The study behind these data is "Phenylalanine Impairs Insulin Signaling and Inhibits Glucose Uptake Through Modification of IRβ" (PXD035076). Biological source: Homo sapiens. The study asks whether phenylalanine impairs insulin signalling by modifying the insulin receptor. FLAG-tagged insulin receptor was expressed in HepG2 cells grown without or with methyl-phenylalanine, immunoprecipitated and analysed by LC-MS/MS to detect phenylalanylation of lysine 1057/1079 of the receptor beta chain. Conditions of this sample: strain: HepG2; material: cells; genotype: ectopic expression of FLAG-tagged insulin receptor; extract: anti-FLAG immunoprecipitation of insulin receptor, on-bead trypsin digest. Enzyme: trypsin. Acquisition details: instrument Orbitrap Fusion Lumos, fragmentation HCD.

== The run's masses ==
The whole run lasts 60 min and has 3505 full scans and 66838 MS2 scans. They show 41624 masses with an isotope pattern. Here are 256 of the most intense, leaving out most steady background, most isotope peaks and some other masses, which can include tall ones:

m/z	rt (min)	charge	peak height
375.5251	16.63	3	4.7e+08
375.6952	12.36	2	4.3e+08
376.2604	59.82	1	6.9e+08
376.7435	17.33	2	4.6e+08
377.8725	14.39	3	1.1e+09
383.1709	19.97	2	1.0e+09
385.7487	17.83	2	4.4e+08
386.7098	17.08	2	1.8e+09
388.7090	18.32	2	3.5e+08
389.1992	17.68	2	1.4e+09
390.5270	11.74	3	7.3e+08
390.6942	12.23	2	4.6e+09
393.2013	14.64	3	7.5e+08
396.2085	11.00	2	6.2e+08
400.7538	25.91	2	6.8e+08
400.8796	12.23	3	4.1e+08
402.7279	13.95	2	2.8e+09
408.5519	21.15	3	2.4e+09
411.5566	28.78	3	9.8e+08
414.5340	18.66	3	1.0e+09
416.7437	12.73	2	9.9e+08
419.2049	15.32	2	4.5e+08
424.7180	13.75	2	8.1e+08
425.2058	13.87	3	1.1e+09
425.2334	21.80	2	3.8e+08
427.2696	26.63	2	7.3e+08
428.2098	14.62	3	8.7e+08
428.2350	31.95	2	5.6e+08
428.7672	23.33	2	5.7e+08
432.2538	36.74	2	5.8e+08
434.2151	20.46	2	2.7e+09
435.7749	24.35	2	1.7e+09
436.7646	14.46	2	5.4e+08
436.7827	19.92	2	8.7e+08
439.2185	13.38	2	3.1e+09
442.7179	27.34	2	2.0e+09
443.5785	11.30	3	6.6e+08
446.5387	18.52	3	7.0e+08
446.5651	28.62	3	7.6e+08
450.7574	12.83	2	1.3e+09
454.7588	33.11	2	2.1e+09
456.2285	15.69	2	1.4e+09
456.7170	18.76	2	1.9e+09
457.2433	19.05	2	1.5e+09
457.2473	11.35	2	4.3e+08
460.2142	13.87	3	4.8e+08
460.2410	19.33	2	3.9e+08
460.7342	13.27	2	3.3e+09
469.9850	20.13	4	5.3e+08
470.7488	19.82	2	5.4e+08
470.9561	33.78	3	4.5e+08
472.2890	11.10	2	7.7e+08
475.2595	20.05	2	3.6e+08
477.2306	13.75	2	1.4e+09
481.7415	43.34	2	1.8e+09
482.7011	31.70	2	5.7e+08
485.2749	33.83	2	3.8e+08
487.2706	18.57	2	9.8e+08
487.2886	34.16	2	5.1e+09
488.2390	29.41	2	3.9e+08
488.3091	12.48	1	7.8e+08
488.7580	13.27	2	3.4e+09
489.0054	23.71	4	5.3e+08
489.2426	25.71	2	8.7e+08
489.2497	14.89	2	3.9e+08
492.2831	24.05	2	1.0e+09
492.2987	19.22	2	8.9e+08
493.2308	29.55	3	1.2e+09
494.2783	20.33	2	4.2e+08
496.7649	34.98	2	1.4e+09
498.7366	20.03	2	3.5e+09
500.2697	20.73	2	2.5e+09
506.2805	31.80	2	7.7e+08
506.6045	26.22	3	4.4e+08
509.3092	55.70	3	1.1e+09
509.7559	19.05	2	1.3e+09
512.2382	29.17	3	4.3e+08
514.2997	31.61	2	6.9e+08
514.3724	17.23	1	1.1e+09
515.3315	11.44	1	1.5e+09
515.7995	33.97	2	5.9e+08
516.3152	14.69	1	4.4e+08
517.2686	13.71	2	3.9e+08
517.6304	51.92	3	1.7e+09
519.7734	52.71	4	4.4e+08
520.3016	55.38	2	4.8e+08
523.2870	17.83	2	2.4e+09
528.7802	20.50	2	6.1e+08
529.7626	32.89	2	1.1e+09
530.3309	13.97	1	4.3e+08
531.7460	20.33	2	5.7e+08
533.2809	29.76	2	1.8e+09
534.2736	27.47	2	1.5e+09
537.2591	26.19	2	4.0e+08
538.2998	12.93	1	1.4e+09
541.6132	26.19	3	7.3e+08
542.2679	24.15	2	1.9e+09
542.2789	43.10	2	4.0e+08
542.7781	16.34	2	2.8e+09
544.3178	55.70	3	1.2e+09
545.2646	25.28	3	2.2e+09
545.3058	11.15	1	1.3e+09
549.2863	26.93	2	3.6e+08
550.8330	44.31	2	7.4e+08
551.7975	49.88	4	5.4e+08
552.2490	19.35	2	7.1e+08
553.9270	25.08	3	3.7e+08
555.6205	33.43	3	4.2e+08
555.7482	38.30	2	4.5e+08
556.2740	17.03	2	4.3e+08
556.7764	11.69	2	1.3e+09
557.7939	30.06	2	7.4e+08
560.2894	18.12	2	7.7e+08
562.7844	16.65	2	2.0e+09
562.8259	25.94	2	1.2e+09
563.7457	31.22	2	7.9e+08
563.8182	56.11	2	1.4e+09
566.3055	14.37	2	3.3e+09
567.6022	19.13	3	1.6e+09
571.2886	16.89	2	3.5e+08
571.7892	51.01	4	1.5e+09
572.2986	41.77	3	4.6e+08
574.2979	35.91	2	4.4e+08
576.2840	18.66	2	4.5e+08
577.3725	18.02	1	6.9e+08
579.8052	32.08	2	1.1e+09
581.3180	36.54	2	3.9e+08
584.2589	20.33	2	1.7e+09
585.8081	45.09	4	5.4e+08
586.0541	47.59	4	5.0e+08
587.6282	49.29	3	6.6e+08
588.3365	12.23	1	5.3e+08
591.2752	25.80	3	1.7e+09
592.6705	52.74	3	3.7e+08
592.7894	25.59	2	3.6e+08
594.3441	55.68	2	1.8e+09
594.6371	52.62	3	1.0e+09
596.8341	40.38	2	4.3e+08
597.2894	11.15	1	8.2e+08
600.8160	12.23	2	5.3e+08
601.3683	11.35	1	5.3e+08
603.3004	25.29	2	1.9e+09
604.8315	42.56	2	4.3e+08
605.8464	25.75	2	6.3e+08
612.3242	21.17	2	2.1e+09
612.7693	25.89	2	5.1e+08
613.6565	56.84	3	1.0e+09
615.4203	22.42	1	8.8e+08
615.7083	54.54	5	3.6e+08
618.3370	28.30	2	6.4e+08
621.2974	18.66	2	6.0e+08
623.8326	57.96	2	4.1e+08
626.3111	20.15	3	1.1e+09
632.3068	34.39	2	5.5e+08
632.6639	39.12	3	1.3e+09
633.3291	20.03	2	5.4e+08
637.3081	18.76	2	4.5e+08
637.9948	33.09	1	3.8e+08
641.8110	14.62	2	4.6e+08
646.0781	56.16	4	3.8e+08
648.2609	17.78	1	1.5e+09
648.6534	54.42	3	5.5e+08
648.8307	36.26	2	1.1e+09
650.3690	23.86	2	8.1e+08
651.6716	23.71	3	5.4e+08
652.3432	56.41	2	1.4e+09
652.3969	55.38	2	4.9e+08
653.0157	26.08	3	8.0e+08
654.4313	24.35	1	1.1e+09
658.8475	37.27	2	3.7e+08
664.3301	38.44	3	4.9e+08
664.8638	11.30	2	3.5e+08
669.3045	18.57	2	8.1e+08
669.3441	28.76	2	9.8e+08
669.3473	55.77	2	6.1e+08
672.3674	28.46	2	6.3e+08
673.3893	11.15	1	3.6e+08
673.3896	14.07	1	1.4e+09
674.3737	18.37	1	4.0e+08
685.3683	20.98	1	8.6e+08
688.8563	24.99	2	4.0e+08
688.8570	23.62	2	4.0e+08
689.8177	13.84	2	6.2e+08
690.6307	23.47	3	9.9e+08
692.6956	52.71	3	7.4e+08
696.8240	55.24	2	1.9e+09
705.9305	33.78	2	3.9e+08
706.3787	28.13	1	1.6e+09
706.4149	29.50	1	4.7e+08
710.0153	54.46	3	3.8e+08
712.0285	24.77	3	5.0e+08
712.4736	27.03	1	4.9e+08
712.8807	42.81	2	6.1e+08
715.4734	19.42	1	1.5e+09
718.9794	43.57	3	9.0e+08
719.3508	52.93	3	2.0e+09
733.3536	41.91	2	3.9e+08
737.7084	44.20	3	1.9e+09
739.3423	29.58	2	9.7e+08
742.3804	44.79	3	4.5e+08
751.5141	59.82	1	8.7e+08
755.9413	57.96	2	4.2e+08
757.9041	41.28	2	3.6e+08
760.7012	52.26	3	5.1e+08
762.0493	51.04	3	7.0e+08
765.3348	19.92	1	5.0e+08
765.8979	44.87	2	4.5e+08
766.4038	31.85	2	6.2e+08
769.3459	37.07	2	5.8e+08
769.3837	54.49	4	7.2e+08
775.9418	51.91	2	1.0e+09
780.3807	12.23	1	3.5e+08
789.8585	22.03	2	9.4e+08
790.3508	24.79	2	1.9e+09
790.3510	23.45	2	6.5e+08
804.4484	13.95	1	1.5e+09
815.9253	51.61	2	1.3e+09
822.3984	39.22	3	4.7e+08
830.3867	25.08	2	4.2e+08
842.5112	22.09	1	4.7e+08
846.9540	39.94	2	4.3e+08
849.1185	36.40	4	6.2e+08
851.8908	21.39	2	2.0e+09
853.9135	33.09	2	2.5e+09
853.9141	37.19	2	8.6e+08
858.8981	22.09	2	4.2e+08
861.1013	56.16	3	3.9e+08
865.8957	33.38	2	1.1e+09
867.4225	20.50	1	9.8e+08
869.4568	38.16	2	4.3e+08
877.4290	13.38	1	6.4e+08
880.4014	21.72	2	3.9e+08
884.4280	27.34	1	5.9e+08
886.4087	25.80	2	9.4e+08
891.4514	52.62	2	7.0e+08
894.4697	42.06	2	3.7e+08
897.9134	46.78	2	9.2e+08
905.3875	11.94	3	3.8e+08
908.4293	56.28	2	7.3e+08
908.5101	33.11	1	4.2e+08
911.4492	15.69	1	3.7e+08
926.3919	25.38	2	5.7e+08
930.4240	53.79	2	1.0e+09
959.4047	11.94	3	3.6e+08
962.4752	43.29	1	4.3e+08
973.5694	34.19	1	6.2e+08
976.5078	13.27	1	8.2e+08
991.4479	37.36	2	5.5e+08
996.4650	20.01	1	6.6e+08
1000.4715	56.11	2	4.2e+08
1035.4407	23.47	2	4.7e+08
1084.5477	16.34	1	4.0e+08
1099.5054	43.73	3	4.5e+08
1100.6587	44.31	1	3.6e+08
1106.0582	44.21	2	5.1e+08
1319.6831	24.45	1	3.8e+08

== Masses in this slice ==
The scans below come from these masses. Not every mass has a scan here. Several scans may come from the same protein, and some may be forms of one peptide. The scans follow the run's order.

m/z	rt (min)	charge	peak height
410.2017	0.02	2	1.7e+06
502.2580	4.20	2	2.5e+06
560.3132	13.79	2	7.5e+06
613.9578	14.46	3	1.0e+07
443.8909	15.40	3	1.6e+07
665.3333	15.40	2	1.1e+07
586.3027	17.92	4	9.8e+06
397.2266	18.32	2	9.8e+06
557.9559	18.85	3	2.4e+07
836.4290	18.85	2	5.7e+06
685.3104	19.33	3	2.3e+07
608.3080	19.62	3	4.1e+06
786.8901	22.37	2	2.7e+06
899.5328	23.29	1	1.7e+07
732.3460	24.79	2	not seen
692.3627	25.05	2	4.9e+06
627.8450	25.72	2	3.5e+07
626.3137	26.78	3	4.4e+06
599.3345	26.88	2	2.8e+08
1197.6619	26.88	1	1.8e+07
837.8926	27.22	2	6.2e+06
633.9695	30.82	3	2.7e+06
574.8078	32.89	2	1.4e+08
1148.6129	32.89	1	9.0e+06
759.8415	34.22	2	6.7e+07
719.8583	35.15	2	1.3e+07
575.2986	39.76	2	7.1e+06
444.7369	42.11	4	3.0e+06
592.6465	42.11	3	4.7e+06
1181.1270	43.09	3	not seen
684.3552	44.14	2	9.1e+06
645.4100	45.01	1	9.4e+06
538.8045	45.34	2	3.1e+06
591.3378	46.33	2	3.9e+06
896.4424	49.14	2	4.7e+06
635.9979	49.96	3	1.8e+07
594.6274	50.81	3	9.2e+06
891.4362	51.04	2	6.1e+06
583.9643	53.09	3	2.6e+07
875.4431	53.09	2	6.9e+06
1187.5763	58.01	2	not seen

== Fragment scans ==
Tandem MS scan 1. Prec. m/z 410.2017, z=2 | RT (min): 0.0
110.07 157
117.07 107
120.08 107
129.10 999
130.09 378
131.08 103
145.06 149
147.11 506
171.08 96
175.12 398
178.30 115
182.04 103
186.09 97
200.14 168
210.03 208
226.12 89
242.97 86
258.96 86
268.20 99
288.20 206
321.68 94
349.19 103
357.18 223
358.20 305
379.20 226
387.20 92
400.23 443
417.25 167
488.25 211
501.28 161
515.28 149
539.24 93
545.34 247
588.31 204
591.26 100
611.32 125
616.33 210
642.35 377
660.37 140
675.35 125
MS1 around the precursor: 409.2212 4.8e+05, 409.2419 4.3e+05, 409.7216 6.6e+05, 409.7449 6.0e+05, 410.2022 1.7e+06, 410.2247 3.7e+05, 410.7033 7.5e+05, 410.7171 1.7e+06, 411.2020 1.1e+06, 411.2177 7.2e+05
Assigned peaks: 175.12 (y1) | 400.23 (y3) | 501.28 (y4) | 588.31 (y5) | 675.35 (y6) | 145.06 (b2) | 117.07 (a2)
Putative peptide: SGSSTPQR
Estimated confidence: 0.99
Protein: 5'-AMP-activated protein kinase catalytic subunit alpha-2 (PRKAA2, P54646)

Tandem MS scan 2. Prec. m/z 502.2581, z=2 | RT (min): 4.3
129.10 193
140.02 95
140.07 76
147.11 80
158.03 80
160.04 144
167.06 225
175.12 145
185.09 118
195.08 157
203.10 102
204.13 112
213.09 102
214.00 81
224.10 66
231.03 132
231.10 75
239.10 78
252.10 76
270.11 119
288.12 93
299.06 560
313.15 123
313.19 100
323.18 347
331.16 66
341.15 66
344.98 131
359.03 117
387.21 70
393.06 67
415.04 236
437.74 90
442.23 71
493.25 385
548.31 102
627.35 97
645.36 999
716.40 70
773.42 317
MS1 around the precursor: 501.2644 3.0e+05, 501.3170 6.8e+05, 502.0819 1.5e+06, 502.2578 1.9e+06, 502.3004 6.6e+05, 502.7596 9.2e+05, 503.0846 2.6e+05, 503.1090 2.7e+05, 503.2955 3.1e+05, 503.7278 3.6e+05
Assigned peaks: 147.11 (y1) | 204.13 (y2) | 548.31 (y5) | 645.36 (y6) | 323.18 (y6(2+)) | 716.40 (y7) | 773.42 (y8) | 387.21 (y8(2+)) | 437.74 (y9(2+)) | 231.10 (b2) | 288.12 (b3) | 129.10 (y1-H2O) | 627.35 (y6-H2O) | 213.09 (b2-H2O) | 270.11 (b3-H2O) | 341.15 (b4-H2O) | 203.10 (a2) | 493.25 (precursor-H2O(2+)) | 185.09 (int. PS) | 313.15 (int. GAPS) | 313.19 (int. PSK) | 442.23 (int. PSKE)
Putative peptide: ETGAPSKEGK
Estimated confidence: 0.99
Protein: RNA-binding protein 10 (RBM10, P98175)

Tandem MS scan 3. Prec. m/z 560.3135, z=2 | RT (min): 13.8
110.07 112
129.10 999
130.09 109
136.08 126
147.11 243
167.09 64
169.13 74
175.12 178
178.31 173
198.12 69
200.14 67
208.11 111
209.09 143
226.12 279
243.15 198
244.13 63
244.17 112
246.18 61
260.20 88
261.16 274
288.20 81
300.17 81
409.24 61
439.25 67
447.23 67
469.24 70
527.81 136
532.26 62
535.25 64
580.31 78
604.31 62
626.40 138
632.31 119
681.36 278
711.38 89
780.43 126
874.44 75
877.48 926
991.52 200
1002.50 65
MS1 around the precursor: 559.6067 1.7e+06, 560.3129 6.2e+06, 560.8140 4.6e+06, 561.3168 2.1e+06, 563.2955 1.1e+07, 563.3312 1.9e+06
Assigned peaks: 147.11 (y1) | 246.18 (y2) | 409.24 (y3) | 580.31 (y5) | 681.36 (y6) | 780.43 (y7) | 877.48 (y8) | 439.25 (y8(2+)) | 991.52 (y9) | 243.15 (b2) | 711.38 (b7) | 874.44 (b8) | 129.10 (y1-H2O) | 130.09 (y1-NH3) | 226.12 (b2-NH3) | 469.24 (int. PVTGN) | 632.31 (int. PVTGNY) | 136.08 (immonium Y)
Putative peptide: KNPVTGNYVK
Estimated confidence: 0.99
Protein: 5'-AMP-activated protein kinase catalytic subunit alpha-2 (PRKAA2, P54646)

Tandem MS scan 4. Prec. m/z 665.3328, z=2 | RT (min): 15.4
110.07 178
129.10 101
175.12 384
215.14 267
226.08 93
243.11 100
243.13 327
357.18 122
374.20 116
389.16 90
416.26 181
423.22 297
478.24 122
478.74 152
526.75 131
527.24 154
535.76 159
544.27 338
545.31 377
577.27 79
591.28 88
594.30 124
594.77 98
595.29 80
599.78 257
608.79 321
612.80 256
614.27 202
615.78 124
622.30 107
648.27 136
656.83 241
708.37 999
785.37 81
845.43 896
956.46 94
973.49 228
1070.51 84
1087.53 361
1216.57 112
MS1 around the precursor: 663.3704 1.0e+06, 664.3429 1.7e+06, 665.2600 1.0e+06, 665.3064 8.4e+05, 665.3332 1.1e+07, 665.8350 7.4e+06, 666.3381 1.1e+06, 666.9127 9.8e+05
Assigned peaks: 845.43 (y7) | 423.22 (y7(2+)) | 973.49 (y8) | 1087.53 (y9) | 1216.57 (y10) | 608.79 (y10(2+)) | 243.13 (b2) | 357.18 (b3) | 129.10 (y1-H2O) | 956.46 (y8-NH3) | 478.24 (y8-H2O(2+)) | 478.74 (y8-NH3(2+)) | 1070.51 (y9-NH3) | 535.76 (y9-NH3(2+)) | 599.78 (y10-H2O(2+)) | 215.14 (a2) | 656.83 (precursor-NH3(2+)) | 243.11 (int. NQ)
Putative peptide: IENQVAMSFYK
Estimated confidence: 0.99
Protein: Mis18-binding protein 1 (MIS18BP1, Q6P0N0)

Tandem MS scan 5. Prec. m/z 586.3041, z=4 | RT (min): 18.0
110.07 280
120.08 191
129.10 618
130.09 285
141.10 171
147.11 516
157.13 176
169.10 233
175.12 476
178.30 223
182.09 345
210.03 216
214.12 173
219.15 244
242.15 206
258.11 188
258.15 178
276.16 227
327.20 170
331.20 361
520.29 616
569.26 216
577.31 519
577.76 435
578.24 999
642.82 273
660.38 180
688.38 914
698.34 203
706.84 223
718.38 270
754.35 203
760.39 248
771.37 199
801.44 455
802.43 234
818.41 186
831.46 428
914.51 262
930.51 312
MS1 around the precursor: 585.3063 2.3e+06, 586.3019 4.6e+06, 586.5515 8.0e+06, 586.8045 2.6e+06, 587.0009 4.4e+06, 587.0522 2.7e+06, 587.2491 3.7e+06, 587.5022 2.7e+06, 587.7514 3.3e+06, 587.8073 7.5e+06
Assigned peaks: 147.11 (y1) | 331.20 (y3) | 642.82 (y13(2+)) | 706.84 (y14(2+)) | 771.37 (y15(2+)) | 520.29 (b4) | 688.38 (b6) | 930.51 (b8) | 129.10 (y1-H2O) | 130.09 (y1-NH3) | 698.34 (y14-NH3(2+)) | 818.41 (b15-H2O(2+)) | 660.38 (a6) | 110.07 (immonium H)
Putative peptide: RTYVPALEQSADGHKETGAPSK
Estimated confidence: 0.90
Protein: RNA-binding protein 10 (RBM10, P98175)

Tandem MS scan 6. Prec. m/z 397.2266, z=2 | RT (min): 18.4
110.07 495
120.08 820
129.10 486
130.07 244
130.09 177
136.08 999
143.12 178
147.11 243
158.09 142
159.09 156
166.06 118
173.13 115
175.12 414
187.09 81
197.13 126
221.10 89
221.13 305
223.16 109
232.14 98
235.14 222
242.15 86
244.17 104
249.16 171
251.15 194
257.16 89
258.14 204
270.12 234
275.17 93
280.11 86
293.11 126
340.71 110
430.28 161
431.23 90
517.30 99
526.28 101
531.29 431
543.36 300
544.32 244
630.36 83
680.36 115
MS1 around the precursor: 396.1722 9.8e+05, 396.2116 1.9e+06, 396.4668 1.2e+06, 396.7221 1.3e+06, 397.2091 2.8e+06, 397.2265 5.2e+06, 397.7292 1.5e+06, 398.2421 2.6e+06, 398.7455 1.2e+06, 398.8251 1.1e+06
Assigned peaks: 147.11 (y1) | 275.17 (y3) | 517.30 (y5) | 680.36 (y6) | 129.10 (y1-H2O) | 130.09 (y1-NH3) | 257.16 (y3-H2O) | 258.14 (y3-NH3) | 249.16 (a2) | 242.15 (int. LAG) | 136.08 (immonium Y)
Putative peptide: IYELAGK
Estimated confidence: 0.95
Protein: Chromodomain-helicase-DNA-binding protein 1-like (CHD1L, Q86WJ1)

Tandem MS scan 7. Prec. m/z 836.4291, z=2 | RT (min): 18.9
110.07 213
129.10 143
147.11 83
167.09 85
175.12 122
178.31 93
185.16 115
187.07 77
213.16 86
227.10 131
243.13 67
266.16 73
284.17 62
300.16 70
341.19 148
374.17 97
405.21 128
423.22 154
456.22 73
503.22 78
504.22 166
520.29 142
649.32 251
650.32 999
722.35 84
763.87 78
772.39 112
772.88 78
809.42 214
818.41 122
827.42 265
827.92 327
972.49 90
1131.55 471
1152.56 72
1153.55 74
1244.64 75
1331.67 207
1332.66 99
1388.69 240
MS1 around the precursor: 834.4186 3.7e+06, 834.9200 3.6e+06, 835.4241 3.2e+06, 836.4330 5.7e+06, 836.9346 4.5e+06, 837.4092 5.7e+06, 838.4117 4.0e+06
Assigned peaks: 147.11 (y1) | 284.17 (y2) | 341.19 (y3) | 456.22 (y4) | 1152.56 (y11) | 520.29 (b4) | 1331.67 (b12) | 1388.69 (b13) | 129.10 (y1-H2O) | 266.16 (y2-H2O) | 827.42 (precursor-H2O(2+)) | 827.92 (precursor-NH3(2+)) | 110.07 (immonium H)
Putative peptide: RTYVPALEQSADGHK
Estimated confidence: 0.90
Protein: RNA-binding protein 10 (RBM10, P98175)

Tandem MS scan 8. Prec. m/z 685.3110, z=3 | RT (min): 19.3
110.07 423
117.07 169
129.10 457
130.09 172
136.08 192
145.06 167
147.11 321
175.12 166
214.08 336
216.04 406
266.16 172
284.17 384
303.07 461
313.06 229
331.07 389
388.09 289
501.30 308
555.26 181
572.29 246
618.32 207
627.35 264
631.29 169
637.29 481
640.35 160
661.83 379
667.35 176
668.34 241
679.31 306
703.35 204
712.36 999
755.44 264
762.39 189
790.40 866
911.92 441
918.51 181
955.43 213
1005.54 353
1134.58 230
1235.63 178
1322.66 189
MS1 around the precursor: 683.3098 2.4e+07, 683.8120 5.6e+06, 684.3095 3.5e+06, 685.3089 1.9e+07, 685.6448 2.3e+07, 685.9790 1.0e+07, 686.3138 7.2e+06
Assigned peaks: 147.11 (y1) | 284.17 (y2) | 627.35 (y5) | 755.44 (y6) | 918.51 (y7) | 1005.54 (y8) | 1134.58 (y9) | 1235.63 (y10) | 618.32 (y10(2+)) | 1322.66 (y11) | 661.83 (y11(2+)) | 712.36 (y12(2+)) | 790.40 (y14(2+)) | 911.92 (y15(2+)) | 955.43 (y16(2+)) | 637.29 (y16(3+)) | 145.06 (b2) | 129.10 (y1-H2O) | 130.09 (y1-NH3) | 266.16 (y2-H2O) | 703.35 (y12-H2O(2+)) | 214.08 (b3-H2O) | 117.07 (a2) | 679.31 (precursor-H2O(3+)) | 303.07 (int. SY[Phospho]-CO) | 313.06 (int. SY[Phospho]-H2O) | 331.07 (int. SY[Phospho]) | 388.09 (int. SY[Phospho]G) | 110.07 (immonium H) | 136.08 (immonium Y) | 216.04 (immonium Y(ph))
Putative peptide: GSSY[Phospho]GVTSTESYKETLHK
Estimated confidence: 0.98
Protein: RNA-binding protein 10 (RBM10, P98175)

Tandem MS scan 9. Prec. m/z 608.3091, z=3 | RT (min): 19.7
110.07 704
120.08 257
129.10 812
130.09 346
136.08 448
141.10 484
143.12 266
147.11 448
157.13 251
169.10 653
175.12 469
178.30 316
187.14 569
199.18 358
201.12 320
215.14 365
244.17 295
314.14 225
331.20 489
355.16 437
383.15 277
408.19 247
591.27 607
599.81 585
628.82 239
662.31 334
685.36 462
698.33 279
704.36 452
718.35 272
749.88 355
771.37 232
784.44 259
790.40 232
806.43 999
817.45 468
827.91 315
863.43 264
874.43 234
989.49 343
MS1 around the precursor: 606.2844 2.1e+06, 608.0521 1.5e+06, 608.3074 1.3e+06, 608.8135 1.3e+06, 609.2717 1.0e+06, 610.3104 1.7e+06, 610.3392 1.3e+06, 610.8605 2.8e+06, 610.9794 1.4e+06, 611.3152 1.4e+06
Against scan 5, the neutral mass is about 519.28 Da lighter. Shared peaks include scan 5's y1, y3 and y15(2+). Moved by the same mass: that scan's b6 to 169.10 (b2 here).
Assigned peaks: 147.11 (y1) | 331.20 (y3) | 817.45 (y8) | 771.37 (y15(2+)) | 827.91 (y16(2+)) | 863.43 (y17(2+)) | 169.10 (b2) | 129.10 (y1-H2O) | 130.09 (y1-NH3) | 698.33 (y14-NH3(2+)) | 141.10 (a2) | 110.07 (immonium H)
Putative peptide: PALEQSADGHKETGAPSK
Estimated confidence: 0.90
Protein: RNA-binding protein 10 (RBM10, P98175)

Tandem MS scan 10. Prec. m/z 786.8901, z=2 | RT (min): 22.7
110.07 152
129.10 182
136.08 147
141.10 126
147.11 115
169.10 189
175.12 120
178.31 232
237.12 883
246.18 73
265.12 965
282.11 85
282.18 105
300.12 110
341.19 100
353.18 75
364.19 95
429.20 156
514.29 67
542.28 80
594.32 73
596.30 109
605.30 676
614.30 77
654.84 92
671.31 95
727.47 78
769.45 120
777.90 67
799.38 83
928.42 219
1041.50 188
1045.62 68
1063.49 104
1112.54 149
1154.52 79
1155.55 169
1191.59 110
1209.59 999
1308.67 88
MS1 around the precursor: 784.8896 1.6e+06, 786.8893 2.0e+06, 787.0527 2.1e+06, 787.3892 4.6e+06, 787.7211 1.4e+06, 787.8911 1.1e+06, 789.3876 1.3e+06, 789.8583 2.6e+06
Assigned peaks: 147.11 (y1) | 341.19 (y3) | 671.31 (y6) | 799.38 (y7) | 928.42 (y8) | 1041.50 (y9) | 1112.54 (y10) | 1209.59 (y11) | 605.30 (y11(2+)) | 1308.67 (y12) | 654.84 (y12(2+)) | 265.12 (b2) | 364.19 (b3) | 129.10 (y1-H2O) | 1191.59 (y11-H2O) | 596.30 (y11-H2O(2+)) | 237.12 (a2) | 141.10 (int. PA-CO) | 169.10 (int. PA) | 282.18 (int. PAL) | 110.07 (immonium H) | 136.08 (immonium Y)
Putative peptide: TYVPALEQSAD[Carbamidomethyl]GHK
Estimated confidence: 0.50
Next best: TYVPALEQSADGH[Carbamidomethyl]K (0.20)
Protein: RNA-binding protein 10 (RBM10, P98175), if the peptide is right

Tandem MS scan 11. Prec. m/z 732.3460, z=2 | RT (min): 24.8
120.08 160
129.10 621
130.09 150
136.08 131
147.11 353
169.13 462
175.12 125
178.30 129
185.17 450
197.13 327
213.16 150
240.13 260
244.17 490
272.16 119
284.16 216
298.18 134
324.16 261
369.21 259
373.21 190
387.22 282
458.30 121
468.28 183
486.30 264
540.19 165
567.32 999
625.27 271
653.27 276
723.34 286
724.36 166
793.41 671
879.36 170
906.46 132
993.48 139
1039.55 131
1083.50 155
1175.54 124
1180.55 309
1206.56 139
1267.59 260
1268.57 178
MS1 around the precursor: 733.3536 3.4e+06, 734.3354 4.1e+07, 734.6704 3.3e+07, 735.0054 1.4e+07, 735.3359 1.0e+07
Assigned peaks: 147.11 (y1) | 244.17 (y2) | 373.21 (y3) | 567.32 (y5) | 793.41 (y7) | 1206.56 (y10) | 129.10 (y1-H2O) | 130.09 (y1-NH3) | 240.13 (b2-H2O) | 540.19 (b4-H2O) | 653.27 (b5-H2O) | 879.36 (b7-H2O) | 723.34 (precursor-H2O(2+)) | 324.16 (int. PEP) | 136.08 (immonium Y)
Putative peptide: EKY[Phospho]GIPEPPEPK
Estimated confidence: 0.99
Protein: RNA-binding protein 10 (RBM10, P98175) (or a close relative)

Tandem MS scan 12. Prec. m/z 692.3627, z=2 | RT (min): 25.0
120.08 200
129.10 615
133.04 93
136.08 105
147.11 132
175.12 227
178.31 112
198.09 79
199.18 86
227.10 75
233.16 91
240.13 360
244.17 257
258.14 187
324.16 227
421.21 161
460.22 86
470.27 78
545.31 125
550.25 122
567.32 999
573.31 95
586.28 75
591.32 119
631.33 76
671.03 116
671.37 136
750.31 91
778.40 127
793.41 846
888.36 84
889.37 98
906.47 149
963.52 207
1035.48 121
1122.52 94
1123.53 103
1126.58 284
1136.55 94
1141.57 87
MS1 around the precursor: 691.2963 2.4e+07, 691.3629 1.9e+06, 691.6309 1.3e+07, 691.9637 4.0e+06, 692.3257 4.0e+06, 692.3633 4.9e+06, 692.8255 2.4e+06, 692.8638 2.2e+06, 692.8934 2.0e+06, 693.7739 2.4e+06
Compared with scan 11, this peptide measures about 79.97 Da lighter. Recurring here: that scan's y1, y2, y5 and y7. Shifted by that mass: scan 11's y10 to 1126.58.
Assigned peaks: 147.11 (y1) | 244.17 (y2) | 470.27 (y4) | 567.32 (y5) | 793.41 (y7) | 963.52 (y9) | 1126.58 (y10) | 258.14 (b2) | 421.21 (b3) | 591.32 (b5) | 129.10 (y1-H2O) | 240.13 (b2-H2O) | 460.22 (b4-H2O) | 573.31 (b5-H2O) | 1123.53 (b10-NH3) | 227.10 (int. PE) | 324.16 (int. PEP) | 136.08 (immonium Y)
Putative peptide: EKYGIPEPPEPK
Estimated confidence: 0.99
Protein: RNA-binding protein 10 (RBM10, P98175) (or a close relative)

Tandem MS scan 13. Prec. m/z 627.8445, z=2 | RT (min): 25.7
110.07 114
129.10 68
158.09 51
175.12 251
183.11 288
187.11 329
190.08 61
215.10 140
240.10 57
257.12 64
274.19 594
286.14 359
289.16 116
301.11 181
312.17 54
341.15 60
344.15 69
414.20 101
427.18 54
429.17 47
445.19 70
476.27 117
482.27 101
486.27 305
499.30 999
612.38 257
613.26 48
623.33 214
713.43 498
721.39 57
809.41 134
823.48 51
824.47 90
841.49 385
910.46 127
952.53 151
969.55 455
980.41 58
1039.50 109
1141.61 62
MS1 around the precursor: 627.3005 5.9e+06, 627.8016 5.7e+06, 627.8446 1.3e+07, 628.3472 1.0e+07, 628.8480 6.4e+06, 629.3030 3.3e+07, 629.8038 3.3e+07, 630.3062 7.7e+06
Assigned peaks: 175.12 (y1) | 289.16 (y3) | 499.30 (y5) | 612.38 (y6) | 713.43 (y7) | 841.49 (y8) | 969.55 (y9) | 1141.61 (y10) | 286.14 (b2) | 414.20 (b3) | 158.09 (y1-NH3) | 482.27 (y5-NH3) | 823.48 (y8-H2O) | 824.47 (y8-NH3) | 952.53 (y9-NH3) | 476.27 (y9-H2O(2+)) | 257.12 (int. QQ) | 301.11 (int. D[Carbamidomethyl]Q) | 429.17 (int. D[Carbamidomethyl]QQ)
Putative peptide: LD[Carbamidomethyl]QQTLPLGGR
Estimated confidence: 0.80
Next best: [Carbamidomethyl]-LDQQTLPLGGR (0.10)
Protein: RNA-binding protein 10 (RBM10, P98175)

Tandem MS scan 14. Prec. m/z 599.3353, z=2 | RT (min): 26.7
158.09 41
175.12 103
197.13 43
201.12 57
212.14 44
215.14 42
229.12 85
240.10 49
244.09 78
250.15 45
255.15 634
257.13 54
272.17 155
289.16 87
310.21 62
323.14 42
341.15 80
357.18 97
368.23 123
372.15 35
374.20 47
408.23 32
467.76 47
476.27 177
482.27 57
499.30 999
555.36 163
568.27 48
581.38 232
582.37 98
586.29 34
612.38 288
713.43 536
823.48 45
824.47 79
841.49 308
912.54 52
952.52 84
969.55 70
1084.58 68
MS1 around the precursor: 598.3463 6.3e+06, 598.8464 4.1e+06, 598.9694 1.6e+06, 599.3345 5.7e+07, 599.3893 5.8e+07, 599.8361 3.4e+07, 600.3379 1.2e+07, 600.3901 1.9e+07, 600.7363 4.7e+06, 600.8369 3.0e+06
Assigned peaks: 175.12 (y1) | 289.16 (y3) | 499.30 (y5) | 250.15 (y5(2+)) | 612.38 (y6) | 713.43 (y7) | 841.49 (y8) | 969.55 (y9) | 1084.58 (y10) | 229.12 (b2) | 357.18 (b3) | 586.29 (b5) | 158.09 (y1-NH3) | 482.27 (y5-NH3) | 823.48 (y8-H2O) | 824.47 (y8-NH3) | 952.52 (y9-NH3) | 476.27 (y9-H2O(2+)) | 568.27 (b5-H2O) | 201.12 (a2) | 197.13 (int. TL-H2O) | 215.14 (int. TL) | 244.09 (int. DQ) | 257.13 (int. QQ) | 372.15 (int. DQQ)
Putative peptide: LDQQTLPLGGR
Estimated confidence: 0.99
Protein: RNA-binding protein 10 (RBM10, P98175)

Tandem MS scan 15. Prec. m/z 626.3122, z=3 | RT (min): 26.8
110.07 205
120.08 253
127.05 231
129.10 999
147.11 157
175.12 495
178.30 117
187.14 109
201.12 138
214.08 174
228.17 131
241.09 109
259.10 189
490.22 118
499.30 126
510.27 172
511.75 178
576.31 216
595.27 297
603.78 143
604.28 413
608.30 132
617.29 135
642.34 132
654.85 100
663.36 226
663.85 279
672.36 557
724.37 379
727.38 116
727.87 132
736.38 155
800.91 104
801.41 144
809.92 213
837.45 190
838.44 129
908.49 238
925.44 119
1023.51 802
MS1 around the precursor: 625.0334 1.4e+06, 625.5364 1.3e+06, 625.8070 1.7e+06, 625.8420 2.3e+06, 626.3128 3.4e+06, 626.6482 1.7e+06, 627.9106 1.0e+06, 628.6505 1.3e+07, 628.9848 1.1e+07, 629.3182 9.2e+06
Assigned peaks: 175.12 (y1) | 672.36 (y11(2+)) | 736.38 (y12(2+)) | 809.92 (y13(2+)) | 259.10 (b2) | 663.36 (y11-H2O(2+)) | 663.85 (y11-NH3(2+)) | 727.38 (y12-H2O(2+)) | 727.87 (y12-NH3(2+)) | 800.91 (y13-H2O(2+)) | 801.41 (y13-NH3(2+)) | 241.09 (b2-H2O) | 120.08 (immonium F)
Putative peptide: [Carbamidomethyl]-NSFQPISSLRDDERR
Estimated confidence: 0.35
Protein: RNA-binding protein 10 (RBM10, P98175), if the peptide is right

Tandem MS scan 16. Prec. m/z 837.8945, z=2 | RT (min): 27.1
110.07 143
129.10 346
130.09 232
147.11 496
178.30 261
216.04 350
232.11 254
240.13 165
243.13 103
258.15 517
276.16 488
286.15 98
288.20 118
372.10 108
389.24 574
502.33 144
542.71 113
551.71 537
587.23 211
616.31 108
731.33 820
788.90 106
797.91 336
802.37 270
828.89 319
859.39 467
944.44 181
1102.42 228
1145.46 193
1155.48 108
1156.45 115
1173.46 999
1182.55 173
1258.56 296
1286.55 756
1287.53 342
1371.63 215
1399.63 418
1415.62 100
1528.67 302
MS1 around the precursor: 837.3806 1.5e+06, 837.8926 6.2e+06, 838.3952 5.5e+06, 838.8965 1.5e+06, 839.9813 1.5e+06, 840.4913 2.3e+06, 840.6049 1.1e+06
Assigned peaks: 147.11 (y1) | 276.16 (y2) | 389.24 (y3) | 502.33 (y4) | 944.44 (y8) | 286.15 (b2) | 616.31 (b6) | 731.33 (b7) | 802.37 (b8) | 859.39 (b9) | 1102.42 (b10) | 551.71 (b10(2+)) | 1173.46 (b11) | 587.23 (b11(2+)) | 1286.55 (b12) | 1399.63 (b13) | 1528.67 (b14) | 129.10 (y1-H2O) | 130.09 (y1-NH3) | 258.15 (y2-H2O) | 1371.63 (y13-H2O) | 542.71 (b10-H2O(2+)) | 1145.46 (a11) | 1258.56 (a12) | 788.90 (precursor-H3PO4(2+)) | 828.89 (precursor-H2O(2+)) | 243.13 (int. LE) | 372.10 (int. AGY[Phospho]) | 216.04 (immonium Y(ph))
Putative peptide: RESATADAGY[Phospho]AILEK
Estimated confidence: 0.99
Protein: RNA-binding protein 10 (RBM10, P98175)

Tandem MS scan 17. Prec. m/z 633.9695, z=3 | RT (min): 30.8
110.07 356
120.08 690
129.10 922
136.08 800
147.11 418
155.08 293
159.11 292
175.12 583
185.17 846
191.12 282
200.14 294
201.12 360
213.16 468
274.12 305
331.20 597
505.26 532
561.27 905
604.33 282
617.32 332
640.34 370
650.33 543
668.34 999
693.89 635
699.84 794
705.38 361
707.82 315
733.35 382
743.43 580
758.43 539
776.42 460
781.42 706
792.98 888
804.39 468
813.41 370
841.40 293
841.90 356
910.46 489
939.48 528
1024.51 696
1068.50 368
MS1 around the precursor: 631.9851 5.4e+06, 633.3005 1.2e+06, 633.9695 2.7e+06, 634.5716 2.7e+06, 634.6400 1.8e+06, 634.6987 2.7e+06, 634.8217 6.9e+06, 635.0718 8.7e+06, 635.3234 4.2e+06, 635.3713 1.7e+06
Assigned peaks: 175.12 (y1) | 733.35 (y6) | 804.39 (y7) | 1068.50 (y9) | 707.82 (y12(2+)) | 841.40 (y15(2+)) | 561.27 (y15(3+)) | 191.12 (a2) | 120.08 (immonium F) | 136.08 (immonium Y) | 841.90 (y15(2+) iso1)
Putative peptide: FAPGLSC[Carbamidomethyl]VTYAGDKEER
Estimated confidence: 0.90
Protein: Chromodomain-helicase-DNA-binding protein 1-like (CHD1L, Q86WJ1)
Likely interfering peptide: RPEPSTLENITDDKYATVSSPSK [z=4] - 147.11 (y1) | 331.20 (y3) | 505.26 (y5) | 604.33 (y6) | 668.34 (b6) | 705.38 (y7) | 776.42 (y8) | 781.42 (b7) | 910.46 (b8) | 939.48 (y9) | 1024.51 (b9)

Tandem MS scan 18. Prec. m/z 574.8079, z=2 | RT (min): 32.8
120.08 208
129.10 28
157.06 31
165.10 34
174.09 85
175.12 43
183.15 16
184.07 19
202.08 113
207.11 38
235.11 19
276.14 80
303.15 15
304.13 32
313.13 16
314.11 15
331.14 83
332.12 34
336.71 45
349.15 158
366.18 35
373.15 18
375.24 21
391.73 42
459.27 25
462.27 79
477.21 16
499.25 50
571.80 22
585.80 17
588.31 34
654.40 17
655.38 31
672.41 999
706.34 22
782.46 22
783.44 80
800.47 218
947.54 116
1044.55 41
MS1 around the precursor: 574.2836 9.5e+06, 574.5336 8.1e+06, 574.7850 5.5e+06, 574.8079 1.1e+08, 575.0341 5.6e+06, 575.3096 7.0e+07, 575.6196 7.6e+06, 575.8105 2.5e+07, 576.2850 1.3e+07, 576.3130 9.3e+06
Assigned peaks: 175.12 (y1) | 375.24 (y3) | 462.27 (y4) | 672.41 (y6) | 336.71 (y6(2+)) | 800.47 (y7) | 947.54 (y8) | 202.08 (b2) | 349.15 (b3) | 477.21 (b4) | 654.40 (y6-H2O) | 655.38 (y6-NH3) | 782.46 (y7-H2O) | 783.44 (y7-NH3) | 391.73 (y7-H2O(2+)) | 184.07 (b2-H2O) | 331.14 (b3-H2O) | 332.12 (b3-NH3) | 174.09 (a2) | 207.11 (int. SF-CO) | 235.11 (int. SF) | 276.14 (int. FQ) | 120.08 (immonium F)
Putative peptide: NSFQPISSLR
Estimated confidence: 0.99
Protein: RNA-binding protein 10 (RBM10, P98175)

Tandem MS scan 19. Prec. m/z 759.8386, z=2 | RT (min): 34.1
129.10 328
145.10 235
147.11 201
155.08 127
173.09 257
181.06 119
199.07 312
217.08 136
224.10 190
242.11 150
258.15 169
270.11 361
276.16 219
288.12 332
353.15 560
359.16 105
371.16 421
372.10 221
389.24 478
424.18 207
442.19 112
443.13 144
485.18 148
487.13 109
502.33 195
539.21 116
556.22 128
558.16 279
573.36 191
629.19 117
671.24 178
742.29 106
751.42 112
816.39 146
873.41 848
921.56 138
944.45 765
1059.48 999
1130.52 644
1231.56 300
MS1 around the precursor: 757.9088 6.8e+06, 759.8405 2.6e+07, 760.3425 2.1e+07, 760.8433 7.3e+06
Compared with scan 16, the neutral mass is about 156.11 Da lighter. Shared peaks include that scan's y1, y2, y3, y4 and y8.
Assigned peaks: 147.11 (y1) | 276.16 (y2) | 389.24 (y3) | 502.33 (y4) | 573.36 (y5) | 816.39 (y6) | 873.41 (y7) | 944.45 (y8) | 1059.48 (y9) | 1130.52 (y10) | 1231.56 (y11) | 217.08 (b2) | 288.12 (b3) | 129.10 (y1-H2O) | 258.15 (y2-H2O) | 199.07 (b2-H2O) | 270.11 (b3-H2O) | 371.16 (b4-H2O) | 442.19 (b5-H2O) | 145.10 (int. AT-CO) | 155.08 (int. AT-H2O) | 173.09 (int. AT) | 359.16 (int. ATAD) | 372.10 (int. AGY[Phospho]) | 443.13 (int. AGY[Phospho]A) | 485.18 (int. GY[Phospho]AI) | 487.13 (int. DAGY[Phospho])
Putative peptide: ESATADAGY[Phospho]AILEK
Estimated confidence: 0.99
Protein: RNA-binding protein 10 (RBM10, P98175)

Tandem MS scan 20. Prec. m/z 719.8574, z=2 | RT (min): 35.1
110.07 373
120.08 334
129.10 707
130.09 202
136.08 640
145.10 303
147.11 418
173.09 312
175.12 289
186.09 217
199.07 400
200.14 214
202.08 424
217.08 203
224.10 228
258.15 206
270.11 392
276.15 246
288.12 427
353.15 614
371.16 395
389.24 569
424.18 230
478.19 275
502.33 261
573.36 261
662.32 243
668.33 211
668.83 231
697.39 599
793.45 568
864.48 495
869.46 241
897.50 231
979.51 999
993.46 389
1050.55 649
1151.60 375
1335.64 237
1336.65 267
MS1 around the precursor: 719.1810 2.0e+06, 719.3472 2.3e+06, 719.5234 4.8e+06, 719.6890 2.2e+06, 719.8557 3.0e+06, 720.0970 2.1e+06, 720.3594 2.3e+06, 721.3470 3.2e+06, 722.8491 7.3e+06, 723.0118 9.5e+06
Against scan 19, the neutral mass is about 79.96 Da lighter. The peaks in common include scan 19's b2, b3, y1, y2, y3, y4 and y5. Shifted by that mass: scan 19's y7 to 793.45, y8 to 864.48, y9 to 979.51, y10 to 1050.55, y11 to 1151.60.
Assigned peaks: 147.11 (y1) | 276.15 (y2) | 389.24 (y3) | 502.33 (y4) | 573.36 (y5) | 793.45 (y7) | 864.48 (y8) | 979.51 (y9) | 1050.55 (y10) | 1151.60 (y11) | 217.08 (b2) | 288.12 (b3) | 129.10 (y1-H2O) | 130.09 (y1-NH3) | 258.15 (y2-H2O) | 199.07 (b2-H2O) | 270.11 (b3-H2O) | 371.16 (b4-H2O) | 145.10 (int. AT-CO) | 173.09 (int. AT) | 136.08 (immonium Y)
Putative peptide: ESATADAGYAILEK
Estimated confidence: 0.99
Protein: RNA-binding protein 10 (RBM10, P98175)

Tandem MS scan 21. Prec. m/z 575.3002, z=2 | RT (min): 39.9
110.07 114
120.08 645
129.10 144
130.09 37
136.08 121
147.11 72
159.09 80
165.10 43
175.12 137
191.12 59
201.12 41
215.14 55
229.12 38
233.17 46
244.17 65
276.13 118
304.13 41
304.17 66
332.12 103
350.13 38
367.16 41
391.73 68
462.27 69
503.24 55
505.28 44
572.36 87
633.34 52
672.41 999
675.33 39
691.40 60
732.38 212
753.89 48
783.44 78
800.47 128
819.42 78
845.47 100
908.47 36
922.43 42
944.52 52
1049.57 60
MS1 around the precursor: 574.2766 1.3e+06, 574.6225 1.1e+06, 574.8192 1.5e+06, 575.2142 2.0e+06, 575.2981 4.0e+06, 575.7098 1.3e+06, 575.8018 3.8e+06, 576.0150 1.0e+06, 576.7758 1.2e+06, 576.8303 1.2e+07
Against scan 18, the neutral mass is about 0.98 Da heavier. The peaks in common include that scan's y1, y4, y6 and y7. Shifted by that mass: scan 18's b3 to 350.13.
Assigned peaks: 175.12 (y1) | 462.27 (y4) | 672.41 (y6) | 800.47 (y7) | 350.13 (b3) | 783.44 (y7-NH3) | 391.73 (y7-H2O(2+)) | 332.12 (b3-H2O) | 201.12 (int. IS) | 276.13 (int. FQ) | 120.08 (immonium F)
Putative peptide: N[Deamidated]SFQPISSLR
Estimated confidence: 0.75
Protein: RNA-binding protein 10 (RBM10, P98175), if the peptide is right

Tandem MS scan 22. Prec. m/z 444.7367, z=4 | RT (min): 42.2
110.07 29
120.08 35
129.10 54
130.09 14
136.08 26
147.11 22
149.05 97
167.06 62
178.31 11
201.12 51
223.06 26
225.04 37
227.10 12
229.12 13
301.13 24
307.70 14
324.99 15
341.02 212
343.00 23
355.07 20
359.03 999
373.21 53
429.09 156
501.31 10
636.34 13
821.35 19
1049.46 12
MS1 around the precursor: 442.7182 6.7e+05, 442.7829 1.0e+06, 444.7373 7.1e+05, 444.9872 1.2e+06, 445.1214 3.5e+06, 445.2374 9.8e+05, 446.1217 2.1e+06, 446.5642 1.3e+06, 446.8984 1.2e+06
Assigned peaks: 147.11 (y1) | 373.21 (y3) | 307.70 (y5(2+)) | 636.34 (y10(2+)) | 229.12 (b2) | 129.10 (y1-H2O) | 130.09 (y1-NH3) | 201.12 (a2) | 110.07 (immonium H) | 136.08 (immonium Y)
Putative peptide: IDIYHYELDIKPEK
Estimated confidence: 0.90
Protein: Protein argonaute-2 (AGO2, Q9UKV8)

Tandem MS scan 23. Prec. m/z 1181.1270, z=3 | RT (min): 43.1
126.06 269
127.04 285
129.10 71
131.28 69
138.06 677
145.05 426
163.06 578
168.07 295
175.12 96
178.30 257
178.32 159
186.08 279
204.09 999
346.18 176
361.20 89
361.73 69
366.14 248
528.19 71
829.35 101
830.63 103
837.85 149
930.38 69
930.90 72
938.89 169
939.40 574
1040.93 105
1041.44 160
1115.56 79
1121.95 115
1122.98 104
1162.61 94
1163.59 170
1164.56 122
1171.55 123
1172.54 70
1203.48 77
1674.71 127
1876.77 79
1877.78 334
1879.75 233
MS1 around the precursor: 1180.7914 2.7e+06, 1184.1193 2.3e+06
Assigned peaks: none
Putative peptide: no peptide assigned

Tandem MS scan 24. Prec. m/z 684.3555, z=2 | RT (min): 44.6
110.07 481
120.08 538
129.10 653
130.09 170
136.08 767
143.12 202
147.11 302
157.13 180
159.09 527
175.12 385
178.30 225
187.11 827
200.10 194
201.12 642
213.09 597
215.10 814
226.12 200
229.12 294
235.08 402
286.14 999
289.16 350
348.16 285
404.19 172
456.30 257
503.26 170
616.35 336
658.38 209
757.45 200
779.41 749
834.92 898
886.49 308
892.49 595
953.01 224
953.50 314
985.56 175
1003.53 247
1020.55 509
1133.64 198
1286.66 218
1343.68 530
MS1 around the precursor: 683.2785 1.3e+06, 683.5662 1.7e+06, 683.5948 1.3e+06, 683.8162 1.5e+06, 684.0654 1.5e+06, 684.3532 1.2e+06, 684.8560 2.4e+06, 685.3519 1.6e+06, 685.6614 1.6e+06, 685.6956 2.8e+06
Assigned peaks: 175.12 (y1) | 289.16 (y2) | 404.19 (y3) | 503.26 (y4) | 616.35 (y5) | 779.41 (y6) | 892.49 (y7) | 1020.55 (y8) | 1133.64 (y9) | 235.08 (b2) | 348.16 (b3) | 136.08 (immonium Y)
Putative peptide: M[Oxidation]SLQLYLVDNR
Estimated confidence: 0.99
Protein: 5'-AMP-activated protein kinase catalytic subunit alpha-2 (PRKAA2, P54646)

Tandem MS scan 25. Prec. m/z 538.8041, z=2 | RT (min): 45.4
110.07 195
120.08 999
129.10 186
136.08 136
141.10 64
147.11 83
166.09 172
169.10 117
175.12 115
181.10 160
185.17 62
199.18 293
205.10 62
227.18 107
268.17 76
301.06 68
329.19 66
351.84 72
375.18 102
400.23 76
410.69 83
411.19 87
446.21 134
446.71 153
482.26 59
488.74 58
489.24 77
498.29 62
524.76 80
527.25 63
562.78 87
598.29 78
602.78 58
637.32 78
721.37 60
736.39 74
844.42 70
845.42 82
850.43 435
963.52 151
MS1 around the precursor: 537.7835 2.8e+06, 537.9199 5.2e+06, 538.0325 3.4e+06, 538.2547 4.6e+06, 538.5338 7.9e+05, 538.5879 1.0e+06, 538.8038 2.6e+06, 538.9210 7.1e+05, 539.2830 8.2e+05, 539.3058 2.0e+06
Assigned peaks: 147.11 (y1) | 637.32 (y5) | 736.39 (y6) | 850.43 (y7) | 963.52 (y8) | 482.26 (y8(2+)) | 227.18 (b2) | 129.10 (y1-H2O) | 199.18 (a2) | 120.08 (immonium F)
Putative peptide: ILNVDEFVK
Estimated confidence: 0.99
Protein: Integrator complex subunit 7 (INTS7, Q9NVH2)

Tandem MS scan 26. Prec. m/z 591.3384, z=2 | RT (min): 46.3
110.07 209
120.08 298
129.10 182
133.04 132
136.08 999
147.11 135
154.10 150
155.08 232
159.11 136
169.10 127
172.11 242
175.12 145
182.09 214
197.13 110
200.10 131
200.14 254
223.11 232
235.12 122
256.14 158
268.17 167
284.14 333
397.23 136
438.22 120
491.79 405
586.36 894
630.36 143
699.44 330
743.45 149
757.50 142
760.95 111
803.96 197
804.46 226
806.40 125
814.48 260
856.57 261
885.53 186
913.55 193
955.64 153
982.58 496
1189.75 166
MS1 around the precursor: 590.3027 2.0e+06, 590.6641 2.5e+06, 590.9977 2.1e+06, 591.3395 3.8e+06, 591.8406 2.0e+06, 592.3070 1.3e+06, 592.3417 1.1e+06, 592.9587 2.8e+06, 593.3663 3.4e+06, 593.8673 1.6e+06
Assigned peaks: 147.11 (y1) | 630.36 (y5) | 743.45 (y6) | 814.48 (y7) | 885.53 (y8) | 982.58 (y9) | 491.79 (y9(2+)) | 200.10 (b2) | 129.10 (y1-H2O) | 182.09 (b2-H2O) | 172.11 (a2) | 133.04 (immonium C(cam))
Putative peptide: AQPAAILPC[Carbamidomethyl]LK
Estimated confidence: 0.99
Protein: Ubiquitin carboxyl-terminal hydrolase 35 (USP35, Q9P2H5)

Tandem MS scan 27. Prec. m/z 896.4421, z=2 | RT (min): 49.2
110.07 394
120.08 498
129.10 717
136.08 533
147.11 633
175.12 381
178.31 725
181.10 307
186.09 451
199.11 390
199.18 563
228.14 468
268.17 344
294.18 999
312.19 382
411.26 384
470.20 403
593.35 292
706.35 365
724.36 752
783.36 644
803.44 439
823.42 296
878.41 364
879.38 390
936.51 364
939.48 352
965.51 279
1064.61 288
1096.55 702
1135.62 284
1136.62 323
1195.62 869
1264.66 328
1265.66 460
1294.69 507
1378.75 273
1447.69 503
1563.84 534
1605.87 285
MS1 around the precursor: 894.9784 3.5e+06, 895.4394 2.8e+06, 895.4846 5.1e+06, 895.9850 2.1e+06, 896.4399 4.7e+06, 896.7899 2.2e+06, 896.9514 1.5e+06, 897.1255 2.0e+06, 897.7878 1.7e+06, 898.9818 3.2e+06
Assigned peaks: 147.11 (y1) | 294.18 (y2) | 823.42 (y7) | 936.51 (y8) | 1064.61 (y9) | 783.36 (y12(2+)) | 470.20 (b3) | 129.10 (y1-H2O) | 199.18 (a2) | 120.08 (immonium F) | 136.08 (immonium Y)
Putative peptide: LIY[Phospho]EEKLEASELFK
Estimated confidence: 0.99
Protein: Unconventional myosin-Ib (MYO1B, O43795)

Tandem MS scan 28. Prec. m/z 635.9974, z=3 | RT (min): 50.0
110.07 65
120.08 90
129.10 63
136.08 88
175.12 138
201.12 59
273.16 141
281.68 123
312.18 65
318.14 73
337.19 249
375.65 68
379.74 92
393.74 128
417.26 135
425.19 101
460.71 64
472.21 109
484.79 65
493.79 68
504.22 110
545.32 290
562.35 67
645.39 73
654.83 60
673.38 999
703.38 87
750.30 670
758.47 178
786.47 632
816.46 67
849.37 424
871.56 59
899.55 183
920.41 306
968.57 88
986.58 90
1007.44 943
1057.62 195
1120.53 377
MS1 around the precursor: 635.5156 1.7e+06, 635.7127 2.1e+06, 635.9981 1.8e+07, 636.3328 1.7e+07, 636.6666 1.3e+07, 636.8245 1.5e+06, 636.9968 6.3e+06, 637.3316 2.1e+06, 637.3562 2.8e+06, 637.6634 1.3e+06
Assigned peaks: 175.12 (y1) | 312.18 (y2) | 472.21 (y3) | 318.14 (y4(2+)) | 750.30 (y5) | 375.65 (y5(2+)) | 849.37 (y6) | 425.19 (y6(2+)) | 920.41 (y7) | 460.71 (y7(2+)) | 1007.44 (y8) | 504.22 (y8(2+)) | 1120.53 (y9) | 417.26 (b3) | 545.32 (b4) | 273.16 (b4(2+)) | 673.38 (b5) | 337.19 (b5(2+)) | 786.47 (b6) | 393.74 (b6(2+)) | 899.55 (b7) | 986.58 (b8) | 493.79 (b8(2+)) | 1057.62 (b9) | 968.57 (b8-H2O) | 484.79 (b8-H2O(2+)) | 645.39 (a5) | 758.47 (a6) | 201.12 (int. LS) | 110.07 (immonium H) | 120.08 (immonium F) | 136.08 (immonium Y)
Putative peptide: RLFQQILSAVDYC[Carbamidomethyl]HR
Estimated confidence: 0.99
Protein: 5'-AMP-activated protein kinase catalytic subunit alpha-2 (PRKAA2, P54646)

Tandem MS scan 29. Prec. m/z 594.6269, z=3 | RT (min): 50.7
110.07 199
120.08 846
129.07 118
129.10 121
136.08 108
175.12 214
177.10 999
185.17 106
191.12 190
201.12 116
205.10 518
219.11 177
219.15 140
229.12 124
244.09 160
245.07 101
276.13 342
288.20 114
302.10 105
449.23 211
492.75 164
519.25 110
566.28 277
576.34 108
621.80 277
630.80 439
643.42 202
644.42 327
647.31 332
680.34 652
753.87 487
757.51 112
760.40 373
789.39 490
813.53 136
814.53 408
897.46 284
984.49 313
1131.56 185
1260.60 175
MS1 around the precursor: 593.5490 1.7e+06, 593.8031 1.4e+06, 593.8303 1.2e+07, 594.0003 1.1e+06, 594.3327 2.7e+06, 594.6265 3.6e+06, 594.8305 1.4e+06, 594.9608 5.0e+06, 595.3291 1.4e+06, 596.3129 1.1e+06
Assigned peaks: 175.12 (y1) | 519.25 (y4) | 647.31 (y5) | 760.40 (y6) | 897.46 (y7) | 449.23 (y7(2+)) | 984.49 (y8) | 492.75 (y8(2+)) | 1131.56 (y9) | 566.28 (y9(2+)) | 1260.60 (y10) | 630.80 (y10(2+)) | 680.34 (y11(2+)) | 753.87 (y12(2+)) | 789.39 (y13(2+)) | 205.10 (b2) | 276.13 (b3) | 621.80 (y10-H2O(2+)) | 177.10 (a2) | 191.12 (int. FA-CO) | 201.12 (int. VE-CO) | 219.11 (int. FA) | 229.12 (int. VE) | 244.09 (int. D[Carbamidomethyl]A) | 110.07 (immonium H) | 120.08 (immonium F)
Putative peptide: GFAFVEFSHLQD[Carbamidomethyl]ATR
Estimated confidence: 0.70
Protein: RNA-binding protein 10 (RBM10, P98175), if the peptide is right

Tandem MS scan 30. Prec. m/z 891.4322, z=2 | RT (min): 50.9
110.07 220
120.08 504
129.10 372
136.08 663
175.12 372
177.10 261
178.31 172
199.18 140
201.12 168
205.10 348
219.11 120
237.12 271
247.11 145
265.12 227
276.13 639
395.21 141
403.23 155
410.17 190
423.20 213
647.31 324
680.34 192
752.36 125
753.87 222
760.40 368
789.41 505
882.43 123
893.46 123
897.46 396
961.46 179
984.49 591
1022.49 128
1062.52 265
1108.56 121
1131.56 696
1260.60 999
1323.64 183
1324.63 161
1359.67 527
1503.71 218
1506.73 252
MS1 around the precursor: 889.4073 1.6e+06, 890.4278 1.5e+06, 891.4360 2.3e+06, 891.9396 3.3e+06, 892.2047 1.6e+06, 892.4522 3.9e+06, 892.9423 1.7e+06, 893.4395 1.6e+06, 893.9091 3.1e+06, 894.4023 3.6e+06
Assigned peaks: 175.12 (y1) | 647.31 (y5) | 760.40 (y6) | 897.46 (y7) | 984.49 (y8) | 1131.56 (y9) | 1260.60 (y10) | 1359.67 (y11) | 680.34 (y11(2+)) | 753.87 (y12(2+)) | 205.10 (b2) | 276.13 (b3) | 423.20 (b4) | 177.10 (a2) | 395.21 (a4) | 882.43 (precursor-H2O(2+)) | 219.11 (int. FA) | 110.07 (immonium H) | 120.08 (immonium F)
Putative peptide: GFAFVEFSHLQD[Carbamidomethyl]ATR
Estimated confidence: 0.70
Protein: RNA-binding protein 10 (RBM10, P98175), if the peptide is right

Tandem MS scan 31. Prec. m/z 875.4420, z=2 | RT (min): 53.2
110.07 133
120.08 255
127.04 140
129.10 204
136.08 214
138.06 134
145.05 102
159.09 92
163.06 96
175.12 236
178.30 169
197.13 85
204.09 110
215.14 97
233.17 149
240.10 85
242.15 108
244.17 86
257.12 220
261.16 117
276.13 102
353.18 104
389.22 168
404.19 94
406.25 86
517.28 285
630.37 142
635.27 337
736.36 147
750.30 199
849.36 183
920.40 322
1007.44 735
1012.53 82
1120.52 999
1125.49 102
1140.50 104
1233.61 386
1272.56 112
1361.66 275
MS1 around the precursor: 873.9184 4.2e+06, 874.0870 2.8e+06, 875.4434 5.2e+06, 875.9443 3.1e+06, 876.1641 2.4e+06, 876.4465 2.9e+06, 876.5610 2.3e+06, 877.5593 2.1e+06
Relative to scan 28, this peptide measures about 156.10 Da lighter. Shared peaks include scan 28's y1, y5, y6, y7, y8 and y9. Shifted by that mass: scan 28's b3 to 261.16 (b2 here), b4 to 389.22 (b3 here), b5 to 517.28 (b4 here), b6 to 630.37 (b5 here).
Assigned peaks: 175.12 (y1) | 635.27 (y4) | 750.30 (y5) | 849.36 (y6) | 920.40 (y7) | 1007.44 (y8) | 1120.52 (y9) | 1233.61 (y10) | 1361.66 (y11) | 261.16 (b2) | 389.22 (b3) | 517.28 (b4) | 630.37 (b5) | 736.36 (y12-H2O(2+)) | 233.17 (a2) | 242.15 (int. QI) | 257.12 (int. QQ) | 276.13 (int. FQ) | 404.19 (int. FQQ) | 110.07 (immonium H) | 120.08 (immonium F) | 136.08 (immonium Y)
Putative peptide: LFQQILSAVDYC[Carbamidomethyl]HR
Estimated confidence: 0.99
Protein: 5'-AMP-activated protein kinase catalytic subunit alpha-2 (PRKAA2, P54646)

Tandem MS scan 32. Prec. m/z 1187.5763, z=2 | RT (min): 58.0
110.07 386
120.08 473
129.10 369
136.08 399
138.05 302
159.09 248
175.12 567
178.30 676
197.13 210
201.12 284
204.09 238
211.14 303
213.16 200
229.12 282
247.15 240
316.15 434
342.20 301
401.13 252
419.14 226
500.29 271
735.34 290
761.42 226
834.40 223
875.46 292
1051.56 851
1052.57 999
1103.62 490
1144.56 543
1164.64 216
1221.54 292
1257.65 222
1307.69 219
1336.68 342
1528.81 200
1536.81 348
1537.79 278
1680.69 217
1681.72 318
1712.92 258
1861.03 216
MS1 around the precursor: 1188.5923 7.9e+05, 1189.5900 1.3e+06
Assigned peaks: none
Putative peptide: no confident match

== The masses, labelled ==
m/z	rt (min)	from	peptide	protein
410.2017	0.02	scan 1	SGSSTPQR	PRKAA2
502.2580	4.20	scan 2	ETGAPSKEGK	RBM10
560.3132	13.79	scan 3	KNPVTGNYVK	PRKAA2
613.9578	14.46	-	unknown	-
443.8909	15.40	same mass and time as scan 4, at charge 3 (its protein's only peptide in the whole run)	IENQVAMSFYK	MIS18BP1 (rests on one peptide)
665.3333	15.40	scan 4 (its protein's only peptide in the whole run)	IENQVAMSFYK	MIS18BP1 (rests on one peptide)
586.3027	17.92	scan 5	RTYVPALEQSADGHKETGAPSK	RBM10
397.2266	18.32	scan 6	IYELAGK	CHD1L
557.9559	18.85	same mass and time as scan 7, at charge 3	RTYVPALEQSADGHK	RBM10
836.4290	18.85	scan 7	RTYVPALEQSADGHK	RBM10
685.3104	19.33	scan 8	GSSY[Phospho]GVTSTESYKETLHK	RBM10
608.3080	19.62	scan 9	PALEQSADGHKETGAPSK	RBM10
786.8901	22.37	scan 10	TYVPALEQSAD[Carbamidomethyl]GHK (uncertain)	RBM10, if the peptide is right
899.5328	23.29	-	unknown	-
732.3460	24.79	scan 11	EKY[Phospho]GIPEPPEPK	RBM10 (or a close relative)
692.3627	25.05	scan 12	EKYGIPEPPEPK	RBM10 (or a close relative)
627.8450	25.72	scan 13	LD[Carbamidomethyl]QQTLPLGGR (site uncertain)	RBM10
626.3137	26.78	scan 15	[Carbamidomethyl]-NSFQPISSLRDDERR (only a guess)	RBM10, if the peptide is right
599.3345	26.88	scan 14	LDQQTLPLGGR	RBM10
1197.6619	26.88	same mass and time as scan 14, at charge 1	LDQQTLPLGGR	RBM10
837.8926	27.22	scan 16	RESATADAGY[Phospho]AILEK	RBM10
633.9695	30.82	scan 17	FAPGLSC[Carbamidomethyl]VTYAGDKEER	CHD1L
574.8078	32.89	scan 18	NSFQPISSLR	RBM10
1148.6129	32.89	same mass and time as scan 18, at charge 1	NSFQPISSLR	RBM10
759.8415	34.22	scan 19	ESATADAGY[Phospho]AILEK	RBM10
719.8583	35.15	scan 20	ESATADAGYAILEK	RBM10
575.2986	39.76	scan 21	N[Deamidated]SFQPISSLR (uncertain)	RBM10, if the peptide is right
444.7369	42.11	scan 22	IDIYHYELDIKPEK	AGO2
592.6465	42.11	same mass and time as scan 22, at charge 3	IDIYHYELDIKPEK	AGO2
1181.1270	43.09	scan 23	unknown	-
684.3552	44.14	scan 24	M[Oxidation]SLQLYLVDNR	PRKAA2
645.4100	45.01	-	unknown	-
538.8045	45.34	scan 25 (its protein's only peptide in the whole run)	ILNVDEFVK	INTS7 (rests on one peptide)
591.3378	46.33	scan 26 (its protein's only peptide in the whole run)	AQPAAILPC[Carbamidomethyl]LK	USP35 (rests on one peptide)
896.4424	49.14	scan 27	LIY[Phospho]EEKLEASELFK	MYO1B
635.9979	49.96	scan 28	RLFQQILSAVDYC[Carbamidomethyl]HR	PRKAA2
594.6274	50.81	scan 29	GFAFVEFSHLQD[Carbamidomethyl]ATR (uncertain)	RBM10, if the peptide is right
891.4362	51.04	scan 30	GFAFVEFSHLQD[Carbamidomethyl]ATR (uncertain)	RBM10, if the peptide is right
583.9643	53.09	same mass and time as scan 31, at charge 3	LFQQILSAVDYC[Carbamidomethyl]HR	PRKAA2
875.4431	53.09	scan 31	LFQQILSAVDYC[Carbamidomethyl]HR	PRKAA2
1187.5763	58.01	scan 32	unknown	-

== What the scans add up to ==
- Scans 1, 3, 24, 28 and 31: 5 peptides of 5'-AMP-activated protein kinase catalytic subunit alpha-2 (PRKAA2, P54646). These scans cover residues 118-132, 443-463 and 481-488 of its 552 residues.
- Scans 2, 5, 7, 8, 9, 11, 12, 13, 14, 16, 18, 19 and 20: 10 peptides of RNA-binding protein 10 (RBM10, P98175). These scans cover residues 253-263, 613-637, 671-680, 685-699, 823-834 and 903-920 of its 930 residues. 1 of the peptides could also come from a close relative. Scans 10, 15, 21, 29 and 30 may belong here too.
- Scans 6 and 17: 2 peptides of Chromodomain-helicase-DNA-binding protein 1-like (CHD1L, Q86WJ1). These scans cover residues 117-133 and 765-771 of its 897 residues.